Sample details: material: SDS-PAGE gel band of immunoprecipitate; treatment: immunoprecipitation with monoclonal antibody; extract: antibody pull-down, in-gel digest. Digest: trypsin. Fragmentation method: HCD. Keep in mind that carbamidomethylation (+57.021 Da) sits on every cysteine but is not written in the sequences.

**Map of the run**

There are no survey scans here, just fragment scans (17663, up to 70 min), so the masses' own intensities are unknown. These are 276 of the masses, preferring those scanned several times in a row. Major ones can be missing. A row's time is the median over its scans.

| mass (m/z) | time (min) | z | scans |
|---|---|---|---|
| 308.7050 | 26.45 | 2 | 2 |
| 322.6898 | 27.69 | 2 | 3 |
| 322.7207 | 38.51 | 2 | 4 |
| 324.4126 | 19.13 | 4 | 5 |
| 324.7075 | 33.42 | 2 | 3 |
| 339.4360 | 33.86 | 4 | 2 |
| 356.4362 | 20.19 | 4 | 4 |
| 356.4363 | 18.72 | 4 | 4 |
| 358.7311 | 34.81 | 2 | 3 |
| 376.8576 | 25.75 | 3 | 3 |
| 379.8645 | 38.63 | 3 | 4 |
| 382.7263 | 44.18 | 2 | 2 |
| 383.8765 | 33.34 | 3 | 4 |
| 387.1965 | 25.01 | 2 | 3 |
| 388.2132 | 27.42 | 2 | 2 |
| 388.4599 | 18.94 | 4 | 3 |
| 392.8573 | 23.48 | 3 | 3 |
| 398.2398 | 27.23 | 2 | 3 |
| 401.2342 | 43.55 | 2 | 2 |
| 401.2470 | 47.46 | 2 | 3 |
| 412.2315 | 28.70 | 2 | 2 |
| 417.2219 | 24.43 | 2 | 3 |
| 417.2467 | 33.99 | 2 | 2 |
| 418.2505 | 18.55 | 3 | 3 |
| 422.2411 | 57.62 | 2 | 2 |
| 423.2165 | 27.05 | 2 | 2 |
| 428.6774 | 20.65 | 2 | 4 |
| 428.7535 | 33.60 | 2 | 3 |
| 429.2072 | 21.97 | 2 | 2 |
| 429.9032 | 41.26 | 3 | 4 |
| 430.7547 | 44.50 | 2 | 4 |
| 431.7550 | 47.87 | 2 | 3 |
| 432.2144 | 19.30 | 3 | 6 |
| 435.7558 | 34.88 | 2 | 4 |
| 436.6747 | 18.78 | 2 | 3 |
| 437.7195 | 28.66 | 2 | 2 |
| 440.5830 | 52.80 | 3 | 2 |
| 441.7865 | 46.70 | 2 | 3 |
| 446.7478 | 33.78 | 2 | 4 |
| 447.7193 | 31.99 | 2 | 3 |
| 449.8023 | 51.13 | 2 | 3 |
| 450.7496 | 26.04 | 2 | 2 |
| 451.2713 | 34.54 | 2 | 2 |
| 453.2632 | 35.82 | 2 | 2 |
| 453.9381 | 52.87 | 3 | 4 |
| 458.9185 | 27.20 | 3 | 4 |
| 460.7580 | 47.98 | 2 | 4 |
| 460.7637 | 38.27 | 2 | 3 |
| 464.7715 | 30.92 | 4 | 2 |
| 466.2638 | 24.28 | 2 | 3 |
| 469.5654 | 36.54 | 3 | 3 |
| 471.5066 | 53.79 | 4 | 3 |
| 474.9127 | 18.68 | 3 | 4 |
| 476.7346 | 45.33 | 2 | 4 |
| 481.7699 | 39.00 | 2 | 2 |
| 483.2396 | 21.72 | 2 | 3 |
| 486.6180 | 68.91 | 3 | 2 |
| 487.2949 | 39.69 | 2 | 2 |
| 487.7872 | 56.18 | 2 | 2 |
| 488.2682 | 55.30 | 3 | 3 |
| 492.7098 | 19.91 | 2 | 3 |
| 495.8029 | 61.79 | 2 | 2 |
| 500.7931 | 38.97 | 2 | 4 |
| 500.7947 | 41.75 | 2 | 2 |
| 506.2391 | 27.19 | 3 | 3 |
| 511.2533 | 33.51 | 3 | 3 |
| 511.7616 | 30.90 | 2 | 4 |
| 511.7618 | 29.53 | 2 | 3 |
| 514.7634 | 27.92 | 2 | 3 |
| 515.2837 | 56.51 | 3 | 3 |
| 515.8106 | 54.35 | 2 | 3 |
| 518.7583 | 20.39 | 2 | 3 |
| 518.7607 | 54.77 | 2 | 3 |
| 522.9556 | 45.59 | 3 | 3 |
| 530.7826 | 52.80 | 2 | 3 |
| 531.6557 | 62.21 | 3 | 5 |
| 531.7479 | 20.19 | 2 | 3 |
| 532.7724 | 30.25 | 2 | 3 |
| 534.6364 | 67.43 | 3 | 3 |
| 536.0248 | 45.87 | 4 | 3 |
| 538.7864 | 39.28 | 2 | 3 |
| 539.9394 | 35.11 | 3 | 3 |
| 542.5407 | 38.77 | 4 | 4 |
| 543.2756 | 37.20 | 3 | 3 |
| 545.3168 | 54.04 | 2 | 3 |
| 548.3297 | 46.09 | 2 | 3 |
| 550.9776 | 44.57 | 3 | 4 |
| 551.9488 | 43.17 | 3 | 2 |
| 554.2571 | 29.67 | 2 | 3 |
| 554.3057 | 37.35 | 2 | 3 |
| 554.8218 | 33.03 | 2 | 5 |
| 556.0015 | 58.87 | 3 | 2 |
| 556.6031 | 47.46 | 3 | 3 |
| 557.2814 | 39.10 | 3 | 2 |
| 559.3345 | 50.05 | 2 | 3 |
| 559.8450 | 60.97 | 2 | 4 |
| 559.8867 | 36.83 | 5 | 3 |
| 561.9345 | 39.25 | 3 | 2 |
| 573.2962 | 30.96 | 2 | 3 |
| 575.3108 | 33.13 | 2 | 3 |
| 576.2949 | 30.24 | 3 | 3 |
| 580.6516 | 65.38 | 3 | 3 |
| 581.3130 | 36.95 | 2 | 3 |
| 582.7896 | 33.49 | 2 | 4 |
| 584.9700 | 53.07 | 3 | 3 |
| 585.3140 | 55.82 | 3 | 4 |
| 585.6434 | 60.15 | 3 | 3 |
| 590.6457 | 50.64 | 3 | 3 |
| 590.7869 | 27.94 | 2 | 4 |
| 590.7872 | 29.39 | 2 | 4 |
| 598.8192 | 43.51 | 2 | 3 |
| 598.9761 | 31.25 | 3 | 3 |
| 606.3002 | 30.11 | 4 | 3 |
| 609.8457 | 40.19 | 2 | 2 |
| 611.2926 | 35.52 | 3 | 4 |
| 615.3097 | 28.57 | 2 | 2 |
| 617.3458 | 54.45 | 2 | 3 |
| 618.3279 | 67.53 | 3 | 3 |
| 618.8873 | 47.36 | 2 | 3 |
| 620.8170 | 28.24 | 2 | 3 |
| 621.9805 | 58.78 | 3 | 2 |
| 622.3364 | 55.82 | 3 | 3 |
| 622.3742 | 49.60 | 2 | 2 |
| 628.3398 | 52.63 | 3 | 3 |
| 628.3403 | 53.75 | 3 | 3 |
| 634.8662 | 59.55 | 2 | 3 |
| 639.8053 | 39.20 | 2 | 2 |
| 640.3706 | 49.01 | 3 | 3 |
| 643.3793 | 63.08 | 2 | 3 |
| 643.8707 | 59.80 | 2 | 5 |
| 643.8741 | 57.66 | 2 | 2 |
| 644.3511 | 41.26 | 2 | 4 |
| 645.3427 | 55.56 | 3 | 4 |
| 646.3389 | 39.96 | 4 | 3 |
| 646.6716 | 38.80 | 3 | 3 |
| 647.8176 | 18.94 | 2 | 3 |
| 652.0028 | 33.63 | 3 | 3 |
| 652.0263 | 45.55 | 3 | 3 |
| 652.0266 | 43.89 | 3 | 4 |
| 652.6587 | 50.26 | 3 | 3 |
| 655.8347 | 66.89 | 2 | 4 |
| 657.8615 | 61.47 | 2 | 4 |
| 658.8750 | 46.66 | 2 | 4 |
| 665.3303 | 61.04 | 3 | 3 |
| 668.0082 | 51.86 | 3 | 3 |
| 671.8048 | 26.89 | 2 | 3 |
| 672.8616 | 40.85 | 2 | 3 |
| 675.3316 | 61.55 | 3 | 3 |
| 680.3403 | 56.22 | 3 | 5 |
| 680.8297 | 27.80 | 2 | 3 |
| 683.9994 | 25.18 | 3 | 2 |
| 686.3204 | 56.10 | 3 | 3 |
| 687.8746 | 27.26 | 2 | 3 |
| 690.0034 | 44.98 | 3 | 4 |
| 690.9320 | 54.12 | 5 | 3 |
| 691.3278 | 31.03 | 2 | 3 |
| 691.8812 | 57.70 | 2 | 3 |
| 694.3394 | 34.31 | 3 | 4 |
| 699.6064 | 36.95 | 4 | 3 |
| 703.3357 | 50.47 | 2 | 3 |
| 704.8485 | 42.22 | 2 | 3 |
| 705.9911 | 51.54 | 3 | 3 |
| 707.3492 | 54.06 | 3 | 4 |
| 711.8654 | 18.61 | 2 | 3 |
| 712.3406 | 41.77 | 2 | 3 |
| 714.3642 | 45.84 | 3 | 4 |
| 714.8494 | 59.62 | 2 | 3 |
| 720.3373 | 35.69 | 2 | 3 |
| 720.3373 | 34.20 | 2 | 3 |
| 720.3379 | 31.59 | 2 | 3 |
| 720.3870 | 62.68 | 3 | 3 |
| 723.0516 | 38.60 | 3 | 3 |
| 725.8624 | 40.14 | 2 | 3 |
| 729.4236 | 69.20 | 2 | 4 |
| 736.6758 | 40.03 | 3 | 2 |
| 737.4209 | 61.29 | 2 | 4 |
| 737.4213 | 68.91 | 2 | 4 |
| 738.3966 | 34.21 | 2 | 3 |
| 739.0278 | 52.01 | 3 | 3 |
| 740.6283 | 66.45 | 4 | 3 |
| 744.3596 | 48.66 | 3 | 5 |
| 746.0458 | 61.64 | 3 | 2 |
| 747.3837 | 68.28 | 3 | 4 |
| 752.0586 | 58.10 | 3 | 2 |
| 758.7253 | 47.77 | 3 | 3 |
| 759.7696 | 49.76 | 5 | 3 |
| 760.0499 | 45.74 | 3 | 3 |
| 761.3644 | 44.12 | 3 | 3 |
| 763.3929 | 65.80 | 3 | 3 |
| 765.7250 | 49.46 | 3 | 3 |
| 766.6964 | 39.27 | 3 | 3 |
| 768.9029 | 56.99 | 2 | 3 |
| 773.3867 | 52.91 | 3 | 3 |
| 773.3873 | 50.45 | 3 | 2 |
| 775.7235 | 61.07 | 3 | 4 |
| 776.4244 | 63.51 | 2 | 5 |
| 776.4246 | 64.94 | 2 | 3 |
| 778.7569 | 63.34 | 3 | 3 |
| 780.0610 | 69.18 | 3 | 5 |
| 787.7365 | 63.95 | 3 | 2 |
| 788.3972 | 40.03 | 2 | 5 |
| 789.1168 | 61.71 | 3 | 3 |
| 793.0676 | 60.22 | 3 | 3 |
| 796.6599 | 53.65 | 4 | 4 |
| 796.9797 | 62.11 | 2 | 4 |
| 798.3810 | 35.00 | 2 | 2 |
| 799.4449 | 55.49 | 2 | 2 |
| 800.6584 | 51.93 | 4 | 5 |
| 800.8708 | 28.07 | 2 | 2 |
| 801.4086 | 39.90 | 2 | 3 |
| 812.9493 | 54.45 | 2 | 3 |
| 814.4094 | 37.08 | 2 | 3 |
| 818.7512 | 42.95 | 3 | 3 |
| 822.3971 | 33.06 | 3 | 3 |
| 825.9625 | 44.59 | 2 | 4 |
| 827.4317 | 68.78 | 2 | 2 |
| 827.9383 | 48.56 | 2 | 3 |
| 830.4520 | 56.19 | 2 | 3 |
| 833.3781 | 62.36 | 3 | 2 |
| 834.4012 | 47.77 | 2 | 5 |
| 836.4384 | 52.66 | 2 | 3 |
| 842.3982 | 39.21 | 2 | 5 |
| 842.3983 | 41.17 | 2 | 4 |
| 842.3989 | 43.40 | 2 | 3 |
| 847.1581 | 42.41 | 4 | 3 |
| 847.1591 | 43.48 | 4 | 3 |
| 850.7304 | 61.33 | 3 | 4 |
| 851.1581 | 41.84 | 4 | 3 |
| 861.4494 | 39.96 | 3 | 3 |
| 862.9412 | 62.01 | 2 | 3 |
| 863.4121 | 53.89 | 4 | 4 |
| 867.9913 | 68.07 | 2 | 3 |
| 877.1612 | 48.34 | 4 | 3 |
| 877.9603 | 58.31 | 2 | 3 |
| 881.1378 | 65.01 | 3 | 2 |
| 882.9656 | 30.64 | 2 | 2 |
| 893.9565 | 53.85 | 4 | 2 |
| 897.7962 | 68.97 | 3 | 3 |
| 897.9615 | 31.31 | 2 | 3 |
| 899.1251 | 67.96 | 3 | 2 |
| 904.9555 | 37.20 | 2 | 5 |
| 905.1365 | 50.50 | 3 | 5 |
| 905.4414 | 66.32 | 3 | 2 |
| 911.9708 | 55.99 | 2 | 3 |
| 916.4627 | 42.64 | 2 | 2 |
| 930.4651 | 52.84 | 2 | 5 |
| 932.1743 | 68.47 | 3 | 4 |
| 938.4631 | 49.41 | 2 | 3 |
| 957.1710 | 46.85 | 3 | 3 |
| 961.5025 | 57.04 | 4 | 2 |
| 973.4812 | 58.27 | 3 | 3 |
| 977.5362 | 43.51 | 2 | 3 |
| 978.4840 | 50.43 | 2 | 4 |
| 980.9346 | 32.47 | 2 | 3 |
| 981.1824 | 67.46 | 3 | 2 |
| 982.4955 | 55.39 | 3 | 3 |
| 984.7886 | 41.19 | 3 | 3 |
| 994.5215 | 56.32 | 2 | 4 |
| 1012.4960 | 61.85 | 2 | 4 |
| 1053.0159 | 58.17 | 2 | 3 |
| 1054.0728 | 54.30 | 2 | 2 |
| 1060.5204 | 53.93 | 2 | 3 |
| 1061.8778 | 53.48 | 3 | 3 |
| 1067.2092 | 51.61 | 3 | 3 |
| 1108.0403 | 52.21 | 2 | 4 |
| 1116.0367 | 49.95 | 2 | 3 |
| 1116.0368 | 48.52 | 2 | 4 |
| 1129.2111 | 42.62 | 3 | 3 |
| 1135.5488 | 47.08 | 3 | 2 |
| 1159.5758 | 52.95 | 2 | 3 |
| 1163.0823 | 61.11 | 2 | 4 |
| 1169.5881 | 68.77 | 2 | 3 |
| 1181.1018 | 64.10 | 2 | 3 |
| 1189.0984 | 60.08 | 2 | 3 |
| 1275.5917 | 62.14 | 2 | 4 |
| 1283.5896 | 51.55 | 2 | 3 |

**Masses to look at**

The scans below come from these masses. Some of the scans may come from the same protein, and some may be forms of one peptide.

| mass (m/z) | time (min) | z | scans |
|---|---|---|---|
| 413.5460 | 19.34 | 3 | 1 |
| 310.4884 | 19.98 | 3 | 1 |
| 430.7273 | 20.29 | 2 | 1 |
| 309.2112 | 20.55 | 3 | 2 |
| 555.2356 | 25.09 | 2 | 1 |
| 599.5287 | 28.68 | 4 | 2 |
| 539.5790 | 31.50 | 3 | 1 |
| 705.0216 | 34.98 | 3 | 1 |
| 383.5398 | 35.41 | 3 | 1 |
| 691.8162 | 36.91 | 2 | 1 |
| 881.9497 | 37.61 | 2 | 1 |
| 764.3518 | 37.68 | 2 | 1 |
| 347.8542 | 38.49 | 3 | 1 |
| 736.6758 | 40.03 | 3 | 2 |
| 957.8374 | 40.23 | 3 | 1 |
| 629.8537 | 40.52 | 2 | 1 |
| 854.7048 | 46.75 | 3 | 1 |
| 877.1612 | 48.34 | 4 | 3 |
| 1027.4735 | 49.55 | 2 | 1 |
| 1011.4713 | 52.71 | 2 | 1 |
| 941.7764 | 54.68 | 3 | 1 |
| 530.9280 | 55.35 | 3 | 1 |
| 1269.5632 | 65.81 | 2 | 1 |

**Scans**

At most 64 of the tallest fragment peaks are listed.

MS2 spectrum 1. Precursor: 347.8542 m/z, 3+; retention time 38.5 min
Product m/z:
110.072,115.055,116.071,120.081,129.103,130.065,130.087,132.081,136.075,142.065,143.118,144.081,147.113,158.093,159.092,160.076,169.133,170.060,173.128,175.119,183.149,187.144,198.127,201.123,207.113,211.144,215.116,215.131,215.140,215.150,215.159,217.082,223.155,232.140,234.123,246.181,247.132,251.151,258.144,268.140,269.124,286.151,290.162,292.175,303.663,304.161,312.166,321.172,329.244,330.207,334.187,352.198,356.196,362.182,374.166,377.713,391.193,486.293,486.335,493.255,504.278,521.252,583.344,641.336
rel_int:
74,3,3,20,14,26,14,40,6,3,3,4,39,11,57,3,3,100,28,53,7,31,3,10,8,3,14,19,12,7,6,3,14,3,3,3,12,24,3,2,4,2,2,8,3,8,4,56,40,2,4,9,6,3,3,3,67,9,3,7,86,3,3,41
Top hit: WTLHLSER (confidence 99%)
From: Alpha/beta hydrolase domain-containing protein 17B (ABHD17B, Q5VST6, Homo sapiens)
Fragment assignments:
  110.07 H immonium
  158.09 y1-17
  159.09 W immonium
  173.13 internal LS-28
  175.12 y1
  187.14 internal TL-28
  201.12 internal LS
  215.14 internal TL
  217.08 internal SE
  223.16 internal LH-28
  251.15 internal LH
  286.15 y2-18
  304.16 y2
  312.17 y5-18^2
  321.17 y5^2
  334.19 internal TLH-18
  352.20 internal TLH
  374.17 y3-17
  377.71 y6^2
  391.19 y3
  504.28 y4
  641.34 y5

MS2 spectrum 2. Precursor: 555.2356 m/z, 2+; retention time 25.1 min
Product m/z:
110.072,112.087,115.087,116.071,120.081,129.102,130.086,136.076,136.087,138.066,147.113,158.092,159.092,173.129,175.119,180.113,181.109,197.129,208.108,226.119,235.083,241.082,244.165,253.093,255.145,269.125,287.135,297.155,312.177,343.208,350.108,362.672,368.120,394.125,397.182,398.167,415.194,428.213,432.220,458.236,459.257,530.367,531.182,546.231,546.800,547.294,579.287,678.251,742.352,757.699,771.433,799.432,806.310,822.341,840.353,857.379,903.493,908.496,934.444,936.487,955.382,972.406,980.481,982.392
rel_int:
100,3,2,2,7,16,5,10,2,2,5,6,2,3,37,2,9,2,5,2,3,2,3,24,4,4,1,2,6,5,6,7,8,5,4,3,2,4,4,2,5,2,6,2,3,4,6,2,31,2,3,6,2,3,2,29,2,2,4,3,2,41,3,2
Top hit: HDDYFQER (confidence 99%)
From: Cleavage and polyadenylation specificity factor subunit 7 (CPSF7, Q8N684, Homo sapiens)
Fragment assignments:
  110.07 H immonium
  112.09 R-17 immonium
  120.08 F immonium
  136.08 Y immonium
  158.09 y1-17
  175.12 y1
  235.08 b2-18
  253.09 b2
  287.14 y2-17
  350.11 b3-18
  362.67 y5-18^2
  368.12 b3
  394.13 internal DDY
  415.19 y3-17
  432.22 y3
  531.18 b4
  546.23 precursor-18^2
  579.29 y4
  678.25 b5
  742.35 y5
  806.31 b6
  840.35 y6-17
  857.38 y6
  955.38 y7-17
  972.41 y7

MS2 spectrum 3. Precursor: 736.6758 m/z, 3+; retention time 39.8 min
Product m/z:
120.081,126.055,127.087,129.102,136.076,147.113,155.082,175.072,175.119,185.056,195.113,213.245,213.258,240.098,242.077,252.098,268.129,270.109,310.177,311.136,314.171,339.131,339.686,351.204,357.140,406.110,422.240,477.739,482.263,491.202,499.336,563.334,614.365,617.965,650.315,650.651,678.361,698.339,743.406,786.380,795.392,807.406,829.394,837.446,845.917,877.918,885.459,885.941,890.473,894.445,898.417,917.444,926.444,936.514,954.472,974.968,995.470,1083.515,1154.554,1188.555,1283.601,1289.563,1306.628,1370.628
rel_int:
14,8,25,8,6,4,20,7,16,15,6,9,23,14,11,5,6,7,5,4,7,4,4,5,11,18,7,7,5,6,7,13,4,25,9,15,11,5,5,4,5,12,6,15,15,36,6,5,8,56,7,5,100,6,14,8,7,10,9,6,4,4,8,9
Top hit: DSGPPPSTVSEAEFEDIM[+15.9949]KR (confidence 99%)
From: Cleavage and polyadenylation specificity factor subunit 7 (CPSF7, Q8N684, Homo sapiens)
Fragment assignments:
  120.08 F immonium
  127.09 internal GP-28
  155.08 internal GP
  175.07 a2
  175.12 y1
  185.06 b2-18
  195.11 internal PP
  242.08 b3-18
  339.13 b4-18
  339.69 y5^2
  357.14 b4
  477.74 y7^2
  482.26 internal PPSTV
  499.34 y4-64
  563.33 y4
  614.37 y5-64
  650.32 y17^3
  650.65 y17^3 iso1
  678.36 y5
  698.34 y19^3
  743.41 y6-64
  807.41 y6
  829.39 y14^2
  845.92 y15-64^2
  877.92 y15^2
  890.47 y7-64
  894.45 y16-64^2
  917.44 y16-18^2
  926.44 y16^2
  954.47 y7
  974.97 y17^2
  1083.52 y8
  1154.55 y9
  1283.60 y10
  1306.63 y11-64
  1370.63 y11

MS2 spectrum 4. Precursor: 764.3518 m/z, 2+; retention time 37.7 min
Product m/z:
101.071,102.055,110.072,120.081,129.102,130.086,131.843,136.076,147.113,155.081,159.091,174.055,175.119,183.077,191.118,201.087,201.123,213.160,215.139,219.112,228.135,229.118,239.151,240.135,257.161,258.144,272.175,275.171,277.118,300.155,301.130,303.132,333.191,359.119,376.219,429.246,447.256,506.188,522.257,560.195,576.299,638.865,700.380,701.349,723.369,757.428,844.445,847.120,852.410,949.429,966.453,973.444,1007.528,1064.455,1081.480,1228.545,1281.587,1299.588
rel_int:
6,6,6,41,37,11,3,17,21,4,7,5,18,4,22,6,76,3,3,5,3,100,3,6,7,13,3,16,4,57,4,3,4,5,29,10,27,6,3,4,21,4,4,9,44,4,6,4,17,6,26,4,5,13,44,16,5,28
Top hit: VEAFDNEFEATQK (confidence 99%)
From: Nuclear factor interleukin-3-regulated protein (NFIL3, Q16649, Homo sapiens)
Fragment assignments:
  101.07 Q immonium
  102.06 E immonium
  120.08 F immonium
  129.10 y1-18
  130.09 y1-17
  147.11 y1
  183.08 internal EA-18
  191.12 internal AF-28
  201.09 internal EA
  201.12 a2
  219.11 internal AF
  229.12 b2
  257.16 y2-18
  258.14 y2-17
  275.17 y2
  277.12 internal EF
  300.16 b3
  359.12 internal DNE
  376.22 y3
  429.25 y4-18
  447.26 y4
  506.19 internal FDNE
  576.30 y5
  723.37 y6
  852.41 y7
  949.43 y8-17
  966.45 y8
  1064.46 y9-17
  1081.48 y9
  1228.55 y10
  1299.59 y11

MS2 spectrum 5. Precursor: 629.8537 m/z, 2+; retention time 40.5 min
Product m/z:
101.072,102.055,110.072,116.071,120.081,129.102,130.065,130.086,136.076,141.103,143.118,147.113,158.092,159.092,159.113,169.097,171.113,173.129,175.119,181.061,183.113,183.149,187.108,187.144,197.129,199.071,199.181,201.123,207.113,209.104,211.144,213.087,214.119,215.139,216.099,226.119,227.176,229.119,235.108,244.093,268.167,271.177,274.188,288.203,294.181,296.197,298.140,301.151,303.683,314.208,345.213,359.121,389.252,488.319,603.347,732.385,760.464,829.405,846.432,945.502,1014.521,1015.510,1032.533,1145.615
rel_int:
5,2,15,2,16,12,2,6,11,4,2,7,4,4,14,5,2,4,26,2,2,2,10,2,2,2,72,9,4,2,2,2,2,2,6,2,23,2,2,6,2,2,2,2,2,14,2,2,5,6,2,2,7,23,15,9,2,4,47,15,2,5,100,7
Top hit: IISVNEDVTLR (confidence 99%)
From: Phosphatidate cytidylyltransferase, mitochondrial (TAMM41, Q96BW9, Homo sapiens)
Fragment assignments:
  102.06 E immonium
  158.09 y1-17
  159.11 internal SV-28
  169.10 internal SV-18
  173.13 internal IS-28
  175.12 y1
  183.11 internal IS-18
  187.11 internal SV
  187.14 internal TL-28
  197.13 internal TL-18
  199.18 a2
  201.12 internal IS
  214.12 internal VN
  215.14 internal TL
  216.10 internal NE-28
  227.18 b2
  244.09 internal NE
  271.18 y2-17
  288.20 y2
  296.20 b3-18
  301.15 internal SVN
  314.21 b3
  359.12 internal NED
  389.25 y3
  488.32 y4
  603.35 y5
  732.39 y6
  829.41 y7-17
  846.43 y7
  945.50 y8
  1014.52 y9-18
  1015.51 y9-17
  1032.53 y9
  1145.62 y10

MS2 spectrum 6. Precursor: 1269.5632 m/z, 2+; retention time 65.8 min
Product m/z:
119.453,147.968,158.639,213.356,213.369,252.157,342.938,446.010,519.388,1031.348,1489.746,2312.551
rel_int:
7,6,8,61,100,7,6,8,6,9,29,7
Top hit: [-17.0265]-QEM[+15.9949]LQCM[+15.9949]LGGVQCRLDSNVER (confidence 60%)
From: Telomere length regulation protein TEL2 homolog (telo2, Q7T006, Danio rerio), if the peptide is right
Fragment assignments:
  1489.75 y13

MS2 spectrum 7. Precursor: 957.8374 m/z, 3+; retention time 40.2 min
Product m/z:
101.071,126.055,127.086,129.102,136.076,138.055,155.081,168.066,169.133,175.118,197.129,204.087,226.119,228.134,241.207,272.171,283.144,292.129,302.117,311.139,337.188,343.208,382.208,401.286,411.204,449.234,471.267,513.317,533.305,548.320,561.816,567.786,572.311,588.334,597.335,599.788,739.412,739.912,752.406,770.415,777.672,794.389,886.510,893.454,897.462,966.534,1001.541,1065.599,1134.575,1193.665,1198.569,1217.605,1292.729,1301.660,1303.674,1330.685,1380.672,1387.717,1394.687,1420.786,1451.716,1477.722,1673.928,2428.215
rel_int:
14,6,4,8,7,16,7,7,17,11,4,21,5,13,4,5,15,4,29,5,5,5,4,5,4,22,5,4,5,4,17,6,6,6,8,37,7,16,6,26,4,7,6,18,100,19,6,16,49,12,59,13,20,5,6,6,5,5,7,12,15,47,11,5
Top hit: KAVQGGGATPVVGAVQGPVPGM[+15.9949]PPMTQAPR (confidence 99%)
From: U1 small nuclear ribonucleoprotein A (SNRPA, P09012, Homo sapiens)
Fragment assignments:
  101.07 Q immonium
  127.09 internal GP-28
  155.08 internal GP
  169.13 internal PV-28
  175.12 y1
  197.13 internal PV
  228.13 internal VQ
  272.17 y2
  302.12 internal PGM[+15.9949]
  343.21 y3
  382.21 internal VQGP
  449.23 y8^2
  471.27 y4
  533.31 b12^2
  561.82 b13^2
  567.79 y11-64^2
  572.31 y5
  588.33 b14-18^2
  597.34 b14^2
  599.79 y11^2
  739.41 b17^2
  752.41 b9-18
  770.42 b9
  897.46 y8
  966.53 b11
  1065.60 b12
  1134.58 y11-64
  1193.67 b14
  1198.57 y11
  1292.73 b15
  1330.69 y13-64
  1387.72 y14-64
  1394.69 y13
  1420.79 b16
  1451.72 y14
  1673.93 b19
  2428.22 y26-17

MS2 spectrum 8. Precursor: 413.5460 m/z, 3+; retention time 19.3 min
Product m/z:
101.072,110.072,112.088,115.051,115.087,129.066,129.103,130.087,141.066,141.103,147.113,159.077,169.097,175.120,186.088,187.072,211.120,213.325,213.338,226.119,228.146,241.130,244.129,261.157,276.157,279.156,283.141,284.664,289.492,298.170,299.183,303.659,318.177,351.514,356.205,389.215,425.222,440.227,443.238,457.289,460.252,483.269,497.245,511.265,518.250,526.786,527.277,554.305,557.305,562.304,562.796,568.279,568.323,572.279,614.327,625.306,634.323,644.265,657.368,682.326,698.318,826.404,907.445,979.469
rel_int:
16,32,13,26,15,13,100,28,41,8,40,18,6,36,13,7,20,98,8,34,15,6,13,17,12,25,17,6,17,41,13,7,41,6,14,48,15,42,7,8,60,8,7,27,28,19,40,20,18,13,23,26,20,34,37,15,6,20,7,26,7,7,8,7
Top hit: GGAARPN[+0.9840]GPAAGNK (confidence 95%)
From: Ras-related protein Rab-5C (RAB5C, P51148, Homo sapiens)
Fragment assignments:
  112.09 R-17 immonium
  115.05 b2
  129.10 y1-18
  130.09 y1-17
  147.11 y1
  186.09 b3
  226.12 internal GPA
  244.13 y2-17
  261.16 y2
  279.16 y6^2
  299.18 internal AAR
  318.18 y3
  356.21 internal GAAR
  389.22 y4
  440.23 internal ARPN[+0.9840]
  460.25 y5
  527.28 y11^2
  557.31 y6
  562.80 y12^2
  614.33 y7
  625.31 b7
  682.33 b8
  826.40 y9

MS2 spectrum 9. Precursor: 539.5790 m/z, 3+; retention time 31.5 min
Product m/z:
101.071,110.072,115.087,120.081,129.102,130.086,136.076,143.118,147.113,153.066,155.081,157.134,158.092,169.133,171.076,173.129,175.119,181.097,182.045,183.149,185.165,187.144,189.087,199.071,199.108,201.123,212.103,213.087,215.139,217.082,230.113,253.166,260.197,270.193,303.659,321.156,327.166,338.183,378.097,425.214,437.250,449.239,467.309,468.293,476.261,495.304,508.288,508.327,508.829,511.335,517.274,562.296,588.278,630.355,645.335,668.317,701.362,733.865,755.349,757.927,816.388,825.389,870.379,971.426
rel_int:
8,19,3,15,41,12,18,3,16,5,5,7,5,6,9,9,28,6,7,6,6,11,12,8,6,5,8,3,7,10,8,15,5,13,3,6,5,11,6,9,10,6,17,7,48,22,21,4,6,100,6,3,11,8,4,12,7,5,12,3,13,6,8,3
Top hit: DTQTSITDSCAVYR (confidence 99%)
From: Signal recognition particle receptor subunit beta (SRPRB, Q9Y5M8, Homo sapiens)
Fragment assignments:
  101.07 Q immonium
  136.08 Y immonium
  158.09 y1-17
  175.12 y1
  189.09 a2
  199.07 b2-18
  217.08 b2
  321.16 y2-17
  338.18 y2
  437.25 y3
  508.29 y4
  668.32 y5
  755.35 y6
  870.38 y7
  971.43 y8

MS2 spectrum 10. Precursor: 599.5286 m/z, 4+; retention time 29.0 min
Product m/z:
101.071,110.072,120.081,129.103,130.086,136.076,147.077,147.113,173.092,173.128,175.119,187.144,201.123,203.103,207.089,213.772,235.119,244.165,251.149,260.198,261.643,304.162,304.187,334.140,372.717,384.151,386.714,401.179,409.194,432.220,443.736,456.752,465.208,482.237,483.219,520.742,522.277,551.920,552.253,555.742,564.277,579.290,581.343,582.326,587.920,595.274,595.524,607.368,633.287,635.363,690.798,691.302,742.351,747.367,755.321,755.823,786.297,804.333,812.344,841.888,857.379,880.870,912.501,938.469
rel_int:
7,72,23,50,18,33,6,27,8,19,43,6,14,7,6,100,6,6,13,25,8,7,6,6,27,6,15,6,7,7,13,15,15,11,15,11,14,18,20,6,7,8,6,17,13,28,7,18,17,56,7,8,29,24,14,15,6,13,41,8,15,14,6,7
Compared with scan 2, the neutral mass is about 1285.63 Da heavier. Shared peaks include that scan's y1, y3, y4, y5 and y6.
Top hit: HRDLLHNEDRHDDYFQER (confidence 99%)
From: Cleavage and polyadenylation specificity factor subunit 7 (CPSF7, Q8N684, Homo sapiens)
Fragment assignments:
  101.07 Q immonium
  110.07 H immonium
  120.08 F immonium
  136.08 Y immonium
  175.12 y1
  251.15 internal LH
  261.64 b4^2
  304.16 y2
  386.71 b6^2
  401.18 internal EDR
  409.19 b3
  432.22 y3
  443.74 b7^2
  522.28 b4
  551.92 b13^3
  552.25 b13^3 iso1
  579.29 y4
  595.27 precursor-17^4
  595.52 precursor-17^4 iso1
  607.37 a5
  633.29 y9^2
  635.36 b5
  690.80 y10^2
  691.30 y10^2 iso1
  742.35 y5
  755.32 y11^2
  755.82 y11^2 iso1
  812.34 y12^2
  857.38 y6
  880.87 y13^2

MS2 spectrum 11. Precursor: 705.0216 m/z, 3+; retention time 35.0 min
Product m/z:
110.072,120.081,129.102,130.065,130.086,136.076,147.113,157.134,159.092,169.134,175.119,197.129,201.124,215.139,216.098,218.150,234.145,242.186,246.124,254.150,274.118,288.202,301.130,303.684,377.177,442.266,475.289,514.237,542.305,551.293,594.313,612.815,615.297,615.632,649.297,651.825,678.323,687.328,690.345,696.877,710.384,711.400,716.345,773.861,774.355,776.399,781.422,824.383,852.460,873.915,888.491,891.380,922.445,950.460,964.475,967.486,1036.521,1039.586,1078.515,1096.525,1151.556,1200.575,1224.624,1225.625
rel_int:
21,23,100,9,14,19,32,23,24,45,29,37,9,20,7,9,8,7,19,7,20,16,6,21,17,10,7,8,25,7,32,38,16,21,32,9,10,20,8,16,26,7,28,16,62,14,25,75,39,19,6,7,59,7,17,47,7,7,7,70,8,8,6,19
Top hit: VGIPVTDEN[+0.9840]GNRLGESANAAK (confidence 90%)
From: Sideroflexin-1 (SFXN1, Q9H9B4, Homo sapiens)
Fragment assignments:
  129.10 a2
  130.09 y1-17
  147.11 y1
  201.12 y2-17
  218.15 y2
  242.19 a3
  594.31 y12^2
  615.30 y18^3
  615.63 y18^3 iso1
  651.83 y13^2
  690.35 y7
  716.35 y14^2
  773.86 y15^2
  824.38 y16^2
  873.92 y17^2
  922.45 y18^2

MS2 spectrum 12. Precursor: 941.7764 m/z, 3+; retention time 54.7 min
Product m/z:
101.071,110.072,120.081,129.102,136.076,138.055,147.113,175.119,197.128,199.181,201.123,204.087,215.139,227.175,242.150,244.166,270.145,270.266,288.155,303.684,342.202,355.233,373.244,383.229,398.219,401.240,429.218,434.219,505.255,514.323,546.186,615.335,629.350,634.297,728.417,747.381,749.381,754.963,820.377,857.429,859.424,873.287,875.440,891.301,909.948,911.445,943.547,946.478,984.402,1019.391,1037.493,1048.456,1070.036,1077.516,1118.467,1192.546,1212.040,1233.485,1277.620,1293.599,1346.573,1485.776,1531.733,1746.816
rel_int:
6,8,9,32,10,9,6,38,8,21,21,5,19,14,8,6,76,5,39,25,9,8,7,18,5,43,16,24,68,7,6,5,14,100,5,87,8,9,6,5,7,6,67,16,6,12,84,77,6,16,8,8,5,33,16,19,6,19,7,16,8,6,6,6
Top hit: SSILLDVKPW[+31.9898]DDETDMAQLEACVR (confidence 80%)
From: Elongation factor 1-delta (EEF1D, P29692, Homo sapiens), if the peptide is right
Fragment assignments:
  101.07 Q immonium
  175.12 y1
  199.18 internal IL-28
  201.12 internal SI
  227.18 internal IL
  242.15 internal QL
  270.15 b3-18
  288.16 b3
  342.20 internal LLD
  373.24 a4
  383.23 b4-18
  401.24 b4
  429.22 y7-18^2
  434.22 y3
  505.26 y4
  514.32 b5
  546.19 internal PW[+31.9898]DD
  629.35 b6
  634.30 y5
  728.42 b7
  747.38 y6
  857.43 y7-18
  875.44 y7
  946.48 y8
  984.40 y16^2
  1048.46 y17^2
  1077.52 y9
  1192.55 y10
  1212.04 y20^2
  1293.60 y11
  1746.82 b15

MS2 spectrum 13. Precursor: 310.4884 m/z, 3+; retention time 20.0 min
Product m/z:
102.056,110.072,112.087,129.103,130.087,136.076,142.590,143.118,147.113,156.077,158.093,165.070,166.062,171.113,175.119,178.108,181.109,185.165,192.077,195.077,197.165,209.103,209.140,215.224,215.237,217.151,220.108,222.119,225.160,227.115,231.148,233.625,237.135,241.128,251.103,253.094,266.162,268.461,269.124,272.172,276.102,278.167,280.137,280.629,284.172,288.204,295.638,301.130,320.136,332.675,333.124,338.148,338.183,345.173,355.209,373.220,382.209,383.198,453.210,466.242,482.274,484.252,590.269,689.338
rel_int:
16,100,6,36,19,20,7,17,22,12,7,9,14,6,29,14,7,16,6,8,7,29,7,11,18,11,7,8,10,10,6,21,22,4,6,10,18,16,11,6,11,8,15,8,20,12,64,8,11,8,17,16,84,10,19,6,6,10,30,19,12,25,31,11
Top hit: M[+15.9949]QGLEAHK (confidence 99%)
From: Tricarboxylate transport protein, mitochondrial (SLC25A1, P53007, Homo sapiens) (or a close relative)
Fragment assignments:
  102.06 E immonium
  110.07 H immonium
  129.10 y1-18
  130.09 y1-17
  142.59 y2^2
  147.11 y1
  178.11 y3^2
  233.63 y4-18^2
  266.16 y2-18
  269.12 b3-64
  276.10 b2
  284.17 y2
  320.14 internal EAH-18
  333.12 b3
  338.15 internal EAH
  338.18 y3-17
  355.21 y3
  382.21 b4-64
  383.20 y7-17^2
  466.24 y4-18
  484.25 y4

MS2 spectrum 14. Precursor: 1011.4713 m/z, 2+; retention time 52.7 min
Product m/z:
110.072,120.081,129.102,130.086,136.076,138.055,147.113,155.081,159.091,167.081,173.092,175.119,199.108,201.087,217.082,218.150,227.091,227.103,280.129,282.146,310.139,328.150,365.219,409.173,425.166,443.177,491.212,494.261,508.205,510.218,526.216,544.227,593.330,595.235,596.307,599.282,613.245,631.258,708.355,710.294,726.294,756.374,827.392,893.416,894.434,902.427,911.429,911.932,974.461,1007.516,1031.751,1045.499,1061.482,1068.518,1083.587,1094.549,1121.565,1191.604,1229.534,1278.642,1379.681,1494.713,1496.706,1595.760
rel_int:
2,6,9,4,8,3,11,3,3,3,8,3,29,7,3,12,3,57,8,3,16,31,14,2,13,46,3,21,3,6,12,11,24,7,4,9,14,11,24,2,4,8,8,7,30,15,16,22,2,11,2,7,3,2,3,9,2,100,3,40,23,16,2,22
Top hit: EAPETDTSPSLWDVEFAK (confidence 99%)
From: Small ribosomal subunit protein mS31 (MRPS31, Q92665, Homo sapiens)
Fragment assignments:
  120.08 F immonium
  129.10 y1-18
  130.09 y1-17
  147.11 y1
  159.09 W immonium
  173.09 a2
  199.11 internal PE-28
  201.09 b2
  217.08 internal TD
  218.15 y2
  227.10 internal PE
  280.13 b3-18
  310.14 internal PET-18
  328.15 internal PET
  365.22 y3
  409.17 b4-18
  443.18 internal PETD
  491.21 internal DVEF
  494.26 y4
  510.22 b5-18
  544.23 internal PETDT
  593.33 y5
  596.31 y10^2
  599.28 internal PSLWD
  631.26 internal PETDTS
  708.36 y6
  726.29 b7-18
  894.43 y7
  902.43 y16-18^2
  911.43 y16^2
  911.93 y16^2 iso1
  1007.52 y8
  1094.55 y9
  1191.60 y10
  1278.64 y11
  1379.68 y12
  1494.71 y13
  1595.76 y14

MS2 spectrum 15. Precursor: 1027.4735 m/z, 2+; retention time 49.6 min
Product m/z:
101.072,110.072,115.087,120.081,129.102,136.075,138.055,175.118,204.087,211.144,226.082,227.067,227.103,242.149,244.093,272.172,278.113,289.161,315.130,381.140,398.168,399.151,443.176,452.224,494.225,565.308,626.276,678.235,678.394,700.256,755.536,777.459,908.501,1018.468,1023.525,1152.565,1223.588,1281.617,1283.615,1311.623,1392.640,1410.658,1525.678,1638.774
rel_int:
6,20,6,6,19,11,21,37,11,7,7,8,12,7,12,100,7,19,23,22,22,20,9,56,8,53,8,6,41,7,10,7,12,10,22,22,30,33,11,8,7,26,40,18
Top hit: QDATLDEEEDMVIIYNR (confidence 99%)
From: Heparan sulfate 2-O-sulfotransferase 1 (HS2ST1, Q7LGA3, Homo sapiens)
Fragment assignments:
  101.07 a1
  136.08 Y immonium
  175.12 y1
  226.08 b2-18
  227.07 b2-17
  244.09 b2
  278.11 internal YN
  289.16 y2
  315.13 b3
  398.17 b4-18
  399.15 b4-17
  452.22 y3
  565.31 y4
  626.28 b6-18
  678.39 y5
  777.46 y6
  908.50 y7
  1018.47 precursor-18^2
  1023.53 y8
  1152.57 y9
  1281.62 y10
  1392.64 y11-18
  1410.66 y11
  1525.68 y12
  1638.77 y13

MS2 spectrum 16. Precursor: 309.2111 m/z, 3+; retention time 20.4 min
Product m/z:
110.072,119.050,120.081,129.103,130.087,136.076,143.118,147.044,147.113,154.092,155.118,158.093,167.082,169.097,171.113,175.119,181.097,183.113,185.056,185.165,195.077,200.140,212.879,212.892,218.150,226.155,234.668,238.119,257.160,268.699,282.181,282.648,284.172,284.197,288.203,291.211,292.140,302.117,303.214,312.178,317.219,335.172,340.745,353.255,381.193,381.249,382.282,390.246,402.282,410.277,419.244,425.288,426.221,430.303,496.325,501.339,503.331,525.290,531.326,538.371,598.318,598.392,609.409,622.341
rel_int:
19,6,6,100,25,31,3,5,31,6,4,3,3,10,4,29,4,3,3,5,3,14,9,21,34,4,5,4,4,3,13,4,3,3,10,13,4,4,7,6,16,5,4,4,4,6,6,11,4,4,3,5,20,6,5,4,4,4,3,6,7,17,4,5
Top hit: AKKPALVAK (confidence 99%)
From: Elongation factor 1-delta (EEF1D, P29692, Homo sapiens) (or a close relative)
Fragment assignments:
  129.10 y1-18
  130.09 y1-17
  147.11 y1
  183.11 b2-17
  200.14 b2
  218.15 y2
  282.18 internal PAL
  284.20 internal ALV
  317.22 y3
  381.25 internal PALV
  410.28 internal KPAL
  425.29 b4
  430.30 y4
  496.33 b5
  501.34 y5
  598.39 y6
  609.41 b6

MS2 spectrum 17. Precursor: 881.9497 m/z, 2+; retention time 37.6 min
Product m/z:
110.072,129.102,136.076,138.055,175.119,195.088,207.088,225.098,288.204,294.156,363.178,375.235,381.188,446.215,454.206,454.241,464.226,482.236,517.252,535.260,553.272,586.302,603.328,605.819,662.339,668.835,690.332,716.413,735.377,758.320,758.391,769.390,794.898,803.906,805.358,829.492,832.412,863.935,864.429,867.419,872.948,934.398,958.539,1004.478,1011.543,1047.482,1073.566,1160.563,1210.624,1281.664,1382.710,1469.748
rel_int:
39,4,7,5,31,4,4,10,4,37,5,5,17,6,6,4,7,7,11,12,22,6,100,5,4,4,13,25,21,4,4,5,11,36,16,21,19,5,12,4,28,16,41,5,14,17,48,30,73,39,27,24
Top hit: VGHSTAHDEIIPMSIR (confidence 99%)
From: Malectin (MLEC, Q14165, Homo sapiens)
Fragment assignments:
  110.07 H immonium
  129.10 a2
  175.12 y1
  195.09 internal GH
  207.09 internal HS-18
  225.10 internal HS
  288.20 y2
  294.16 b3
  363.18 b4-18
  375.24 y3
  381.19 b4
  454.24 a5
  464.23 b5-18
  482.24 b5
  535.26 b6-18
  553.27 b6
  586.30 y5-17
  603.33 y5
  605.82 y10^2
  662.34 a7
  690.33 b7
  716.41 y6
  735.38 y13^2
  794.90 b15^2
  803.91 y14^2
  805.36 b8
  829.49 y7
  832.41 y15^2
  872.95 precursor-18^2
  934.40 b9
  958.54 y8
  1047.48 b10
  1073.57 y9
  1160.56 b11
  1210.62 y10
  1281.66 y11
  1382.71 y12
  1469.75 y13

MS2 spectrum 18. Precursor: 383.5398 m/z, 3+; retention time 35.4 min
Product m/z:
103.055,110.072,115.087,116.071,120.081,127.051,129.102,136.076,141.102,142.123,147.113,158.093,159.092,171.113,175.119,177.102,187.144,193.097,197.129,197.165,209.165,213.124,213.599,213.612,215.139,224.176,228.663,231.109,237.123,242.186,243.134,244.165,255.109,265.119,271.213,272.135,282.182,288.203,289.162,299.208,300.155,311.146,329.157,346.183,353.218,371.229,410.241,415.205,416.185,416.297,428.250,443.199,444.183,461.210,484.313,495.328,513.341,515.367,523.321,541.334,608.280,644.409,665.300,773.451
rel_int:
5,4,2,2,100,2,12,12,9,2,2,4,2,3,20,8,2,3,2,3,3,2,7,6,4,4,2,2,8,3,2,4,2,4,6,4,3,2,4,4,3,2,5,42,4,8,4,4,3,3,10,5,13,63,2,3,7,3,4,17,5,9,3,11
Top hit: KLEIGFN[+0.9840]GNR (confidence 99%)
From: Transmembrane 9 superfamily member 3 (TM9SF3, Q9HD45, Homo sapiens)
Fragment assignments:
  120.08 F immonium
  158.09 y1-17
  171.11 internal IG
  175.12 y1
  215.14 internal LE-28
  224.18 b2-18
  231.11 y4^2
  242.19 b2
  243.13 internal LE
  272.14 y2-17
  289.16 y2
  300.16 internal EIG
  329.16 y3-17
  346.18 y3
  353.22 b3-18
  371.23 b3
  443.20 y4-18
  444.18 y4-17
  461.21 y4
  484.31 b4
  513.34 a5
  523.32 b5-18
  541.33 b5
  608.28 y5
  665.30 y6

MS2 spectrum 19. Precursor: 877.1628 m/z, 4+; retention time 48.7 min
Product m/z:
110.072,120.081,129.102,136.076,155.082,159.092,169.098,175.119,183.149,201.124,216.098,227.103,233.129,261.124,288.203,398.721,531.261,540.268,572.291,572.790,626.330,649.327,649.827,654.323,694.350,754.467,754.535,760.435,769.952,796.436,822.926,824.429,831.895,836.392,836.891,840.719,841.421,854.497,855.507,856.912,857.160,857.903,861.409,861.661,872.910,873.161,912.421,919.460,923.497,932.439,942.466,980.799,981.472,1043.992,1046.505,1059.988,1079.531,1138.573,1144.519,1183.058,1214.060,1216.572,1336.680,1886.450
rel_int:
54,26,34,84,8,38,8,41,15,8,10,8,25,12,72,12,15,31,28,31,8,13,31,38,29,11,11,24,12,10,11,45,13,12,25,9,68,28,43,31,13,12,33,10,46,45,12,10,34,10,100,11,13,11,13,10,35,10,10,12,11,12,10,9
Top hit: unidentified

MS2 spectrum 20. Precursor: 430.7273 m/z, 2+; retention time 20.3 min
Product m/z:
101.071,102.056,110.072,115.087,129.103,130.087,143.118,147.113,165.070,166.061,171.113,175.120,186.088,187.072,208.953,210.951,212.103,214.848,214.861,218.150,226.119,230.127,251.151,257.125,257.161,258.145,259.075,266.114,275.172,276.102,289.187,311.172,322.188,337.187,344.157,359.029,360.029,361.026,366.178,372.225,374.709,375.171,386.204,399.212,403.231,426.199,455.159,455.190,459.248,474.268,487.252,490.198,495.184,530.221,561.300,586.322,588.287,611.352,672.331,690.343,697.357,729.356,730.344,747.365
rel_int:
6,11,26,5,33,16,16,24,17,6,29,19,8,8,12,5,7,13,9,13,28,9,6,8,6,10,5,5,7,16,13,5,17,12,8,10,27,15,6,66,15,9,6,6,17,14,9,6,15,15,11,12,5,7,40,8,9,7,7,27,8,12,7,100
Relative to scan 11, this peptide measures about 1252.60 Da lighter. Recurring here: that scan's y1, y2 and y7.
Top hit: LGESANAAK (confidence 99%)
From: Sideroflexin-1 (SFXN1, Q9H9B4, Homo sapiens)
Fragment assignments:
  102.06 E immonium
  129.10 y1-18
  130.09 y1-17
  143.12 a2
  147.11 y1
  171.11 b2
  218.15 y2
  257.13 internal ANA
  289.19 y3
  344.16 internal SANA
  386.20 y4-17
  403.23 y4
  474.27 y5
  561.30 y6
  672.33 y7-18
  690.34 y7
  729.36 y8-18
  730.34 y8-17
  747.37 y8
Likely co-fragmented peptide: M[+15.9949]QVDPQK, charge 2, m/z 431.21; its peaks: y2 275.17, b2 276.10, y3 372.23, b3 375.17, y4 487.25, b4 490.20, y5 586.32

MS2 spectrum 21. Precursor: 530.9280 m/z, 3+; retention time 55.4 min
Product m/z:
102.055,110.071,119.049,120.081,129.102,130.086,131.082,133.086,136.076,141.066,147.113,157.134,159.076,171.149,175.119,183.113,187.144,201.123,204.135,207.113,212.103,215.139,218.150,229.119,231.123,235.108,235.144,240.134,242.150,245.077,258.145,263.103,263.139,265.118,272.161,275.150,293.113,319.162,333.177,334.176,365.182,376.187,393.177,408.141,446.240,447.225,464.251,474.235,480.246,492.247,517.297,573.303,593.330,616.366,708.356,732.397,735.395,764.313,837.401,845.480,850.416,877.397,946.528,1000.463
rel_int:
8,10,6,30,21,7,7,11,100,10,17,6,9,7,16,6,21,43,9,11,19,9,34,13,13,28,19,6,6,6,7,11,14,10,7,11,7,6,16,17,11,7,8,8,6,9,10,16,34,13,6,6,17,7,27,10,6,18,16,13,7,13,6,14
Top hit: GTAYVVYEDIFDAK (confidence 99%)
From: Splicing factor 3B subunit 6 (SF3B6, Q9Y3B4, Homo sapiens)
Fragment assignments:
  102.06 E immonium
  120.08 F immonium
  129.10 y1-18
  130.09 y1-17
  131.08 a2
  136.08 Y immonium
  141.07 b2-18
  147.11 y1
  159.08 b2
  201.12 y2-17
  207.11 internal AY-28
  212.10 b3-18
  218.15 y2
  229.12 internal DI
  235.11 internal AY
  235.14 internal YV-28
  245.08 internal ED
  263.10 internal FD
  263.14 internal YV
  265.12 internal YE-28
  293.11 internal YE
  333.18 y3
  334.18 internal AYV
  365.18 a4
  376.19 internal DIF
  393.18 b4
  408.14 internal YED
  447.23 internal IFDA
  464.25 a5
  474.24 b5-18
  480.25 y4
  492.25 b5
  573.30 b6-18
  593.33 y5
  708.36 y6
  837.40 y7
  1000.46 y8

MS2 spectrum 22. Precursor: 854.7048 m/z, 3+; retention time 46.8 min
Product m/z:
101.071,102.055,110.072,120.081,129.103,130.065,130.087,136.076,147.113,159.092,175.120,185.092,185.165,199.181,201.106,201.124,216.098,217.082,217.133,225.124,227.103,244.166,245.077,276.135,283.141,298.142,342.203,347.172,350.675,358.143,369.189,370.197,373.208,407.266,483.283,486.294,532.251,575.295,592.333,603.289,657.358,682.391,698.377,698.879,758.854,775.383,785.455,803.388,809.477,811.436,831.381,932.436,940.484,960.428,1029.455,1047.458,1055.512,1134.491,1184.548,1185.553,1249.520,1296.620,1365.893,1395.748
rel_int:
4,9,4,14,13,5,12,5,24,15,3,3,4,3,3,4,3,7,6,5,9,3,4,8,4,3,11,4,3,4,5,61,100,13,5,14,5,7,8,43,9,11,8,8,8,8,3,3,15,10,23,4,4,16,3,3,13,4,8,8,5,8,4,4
Top hit: RPDYAPMESSDEEDEEFQFIK (confidence 99%)
From: Microfibrillar-associated protein 1 (MFAP1, P55081, Homo sapiens)
Fragment assignments:
  101.07 Q immonium
  102.06 E immonium
  120.08 F immonium
  129.10 y1-18
  130.09 y1-17
  136.08 Y immonium
  147.11 y1
  350.68 b6^2
  358.14 internal PME
  369.19 b3
  407.27 y3
  532.25 b4
  575.30 a5
  603.29 b5
  682.39 y5
  803.39 a7
  811.44 y6
  831.38 b7
  932.44 a8
  940.48 y7
  960.43 b8
  1029.46 b9-18
  1047.46 b9
  1055.51 y8
  1134.49 b10
  1184.55 y9
  1185.55 y9 iso1
  1249.52 b11

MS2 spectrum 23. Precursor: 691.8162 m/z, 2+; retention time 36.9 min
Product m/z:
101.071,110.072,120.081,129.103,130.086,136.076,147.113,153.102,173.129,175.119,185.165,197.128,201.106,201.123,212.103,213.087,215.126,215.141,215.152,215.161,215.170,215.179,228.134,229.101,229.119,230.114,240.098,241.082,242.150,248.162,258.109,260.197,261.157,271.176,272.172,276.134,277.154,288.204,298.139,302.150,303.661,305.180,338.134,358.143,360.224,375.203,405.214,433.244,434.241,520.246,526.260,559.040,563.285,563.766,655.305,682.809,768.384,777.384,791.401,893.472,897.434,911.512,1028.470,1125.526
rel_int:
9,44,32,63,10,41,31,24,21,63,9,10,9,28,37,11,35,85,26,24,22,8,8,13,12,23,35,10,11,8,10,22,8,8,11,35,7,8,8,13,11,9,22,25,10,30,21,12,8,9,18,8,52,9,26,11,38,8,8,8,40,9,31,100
Top hit: QEPMELESYTR (confidence 99%)
From: Nuclear factor interleukin-3-regulated protein (NFIL3, Q16649, Homo sapiens)
Fragment assignments:
  101.07 a1
  136.08 Y immonium
  175.12 y1
  230.11 a2
  240.10 b2-18
  241.08 b2-17
  258.11 b2
  338.13 b3-17
  358.14 internal EPM
  526.26 y4
  655.31 y5
  682.81 precursor-18^2
  768.38 y6
  897.43 y7
  1028.47 y8
  1125.53 y9

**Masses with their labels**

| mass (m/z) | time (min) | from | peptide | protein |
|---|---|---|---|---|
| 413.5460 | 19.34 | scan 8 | GGAARPN[+0.9840]GPAAGNK | RAB5C |
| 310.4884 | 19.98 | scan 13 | M[+15.9949]QGLEAHK | SLC25A1 (or a close relative) |
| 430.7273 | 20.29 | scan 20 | LGESANAAK | SFXN1 |
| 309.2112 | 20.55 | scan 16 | AKKPALVAK | EEF1D (or a close relative) |
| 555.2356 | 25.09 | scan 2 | HDDYFQER | CPSF7 |
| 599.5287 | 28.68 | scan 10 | HRDLLHNEDRHDDYFQER | CPSF7 |
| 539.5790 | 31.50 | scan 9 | DTQTSITDSCAVYR | SRPRB |
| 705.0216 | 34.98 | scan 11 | VGIPVTDEN[+0.9840]GNRLGESANAAK | SFXN1 |
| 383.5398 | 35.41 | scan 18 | KLEIGFN[+0.9840]GNR | TM9SF3 |
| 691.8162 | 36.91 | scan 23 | QEPMELESYTR | NFIL3 |
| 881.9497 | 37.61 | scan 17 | VGHSTAHDEIIPMSIR | MLEC |
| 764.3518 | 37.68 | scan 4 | VEAFDNEFEATQK | NFIL3 |
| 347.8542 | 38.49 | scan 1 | WTLHLSER | ABHD17B |
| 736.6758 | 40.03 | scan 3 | DSGPPPSTVSEAEFEDIM[+15.9949]KR | CPSF7 |
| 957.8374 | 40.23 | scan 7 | KAVQGGGATPVVGAVQGPVPGM[+15.9949]PPMTQAPR | SNRPA |
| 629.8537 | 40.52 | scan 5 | IISVNEDVTLR | TAMM41 |
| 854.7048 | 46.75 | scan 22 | RPDYAPMESSDEEDEEFQFIK | MFAP1 |
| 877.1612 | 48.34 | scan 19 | no label | - |
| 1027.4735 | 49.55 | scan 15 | QDATLDEEEDMVIIYNR | HS2ST1 |
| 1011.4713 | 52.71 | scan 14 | EAPETDTSPSLWDVEFAK | MRPS31 |
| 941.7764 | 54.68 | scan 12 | SSILLDVKPW[+31.9898]DDETDMAQLEACVR (uncertain) | EEF1D, if the peptide is right |
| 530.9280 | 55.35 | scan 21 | GTAYVVYEDIFDAK | SF3B6 |
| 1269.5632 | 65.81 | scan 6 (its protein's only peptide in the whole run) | [-17.0265]-QEM[+15.9949]LQCM[+15.9949]LGGVQCRLDSNVER (uncertain) | telo2, if the peptide is right (rests on one peptide) |

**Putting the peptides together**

- Scans 2, 3 and 10: 3 peptides of Cleavage and polyadenylation specificity factor subunit 7 (CPSF7, Q8N684, Homo sapiens). These scans cover residues 324-343 and 438-455 of its 471 residues.
- Scans 4 and 23: 2 peptides of Nuclear factor interleukin-3-regulated protein (NFIL3, Q16649, Homo sapiens). These scans cover residues 220-230 and 338-350 of its 462 residues.
- Scans 11 and 20: 2 peptides of Sideroflexin-1 (SFXN1, Q9H9B4, Homo sapiens). These scans cover residues 203-223 of its 322 residues.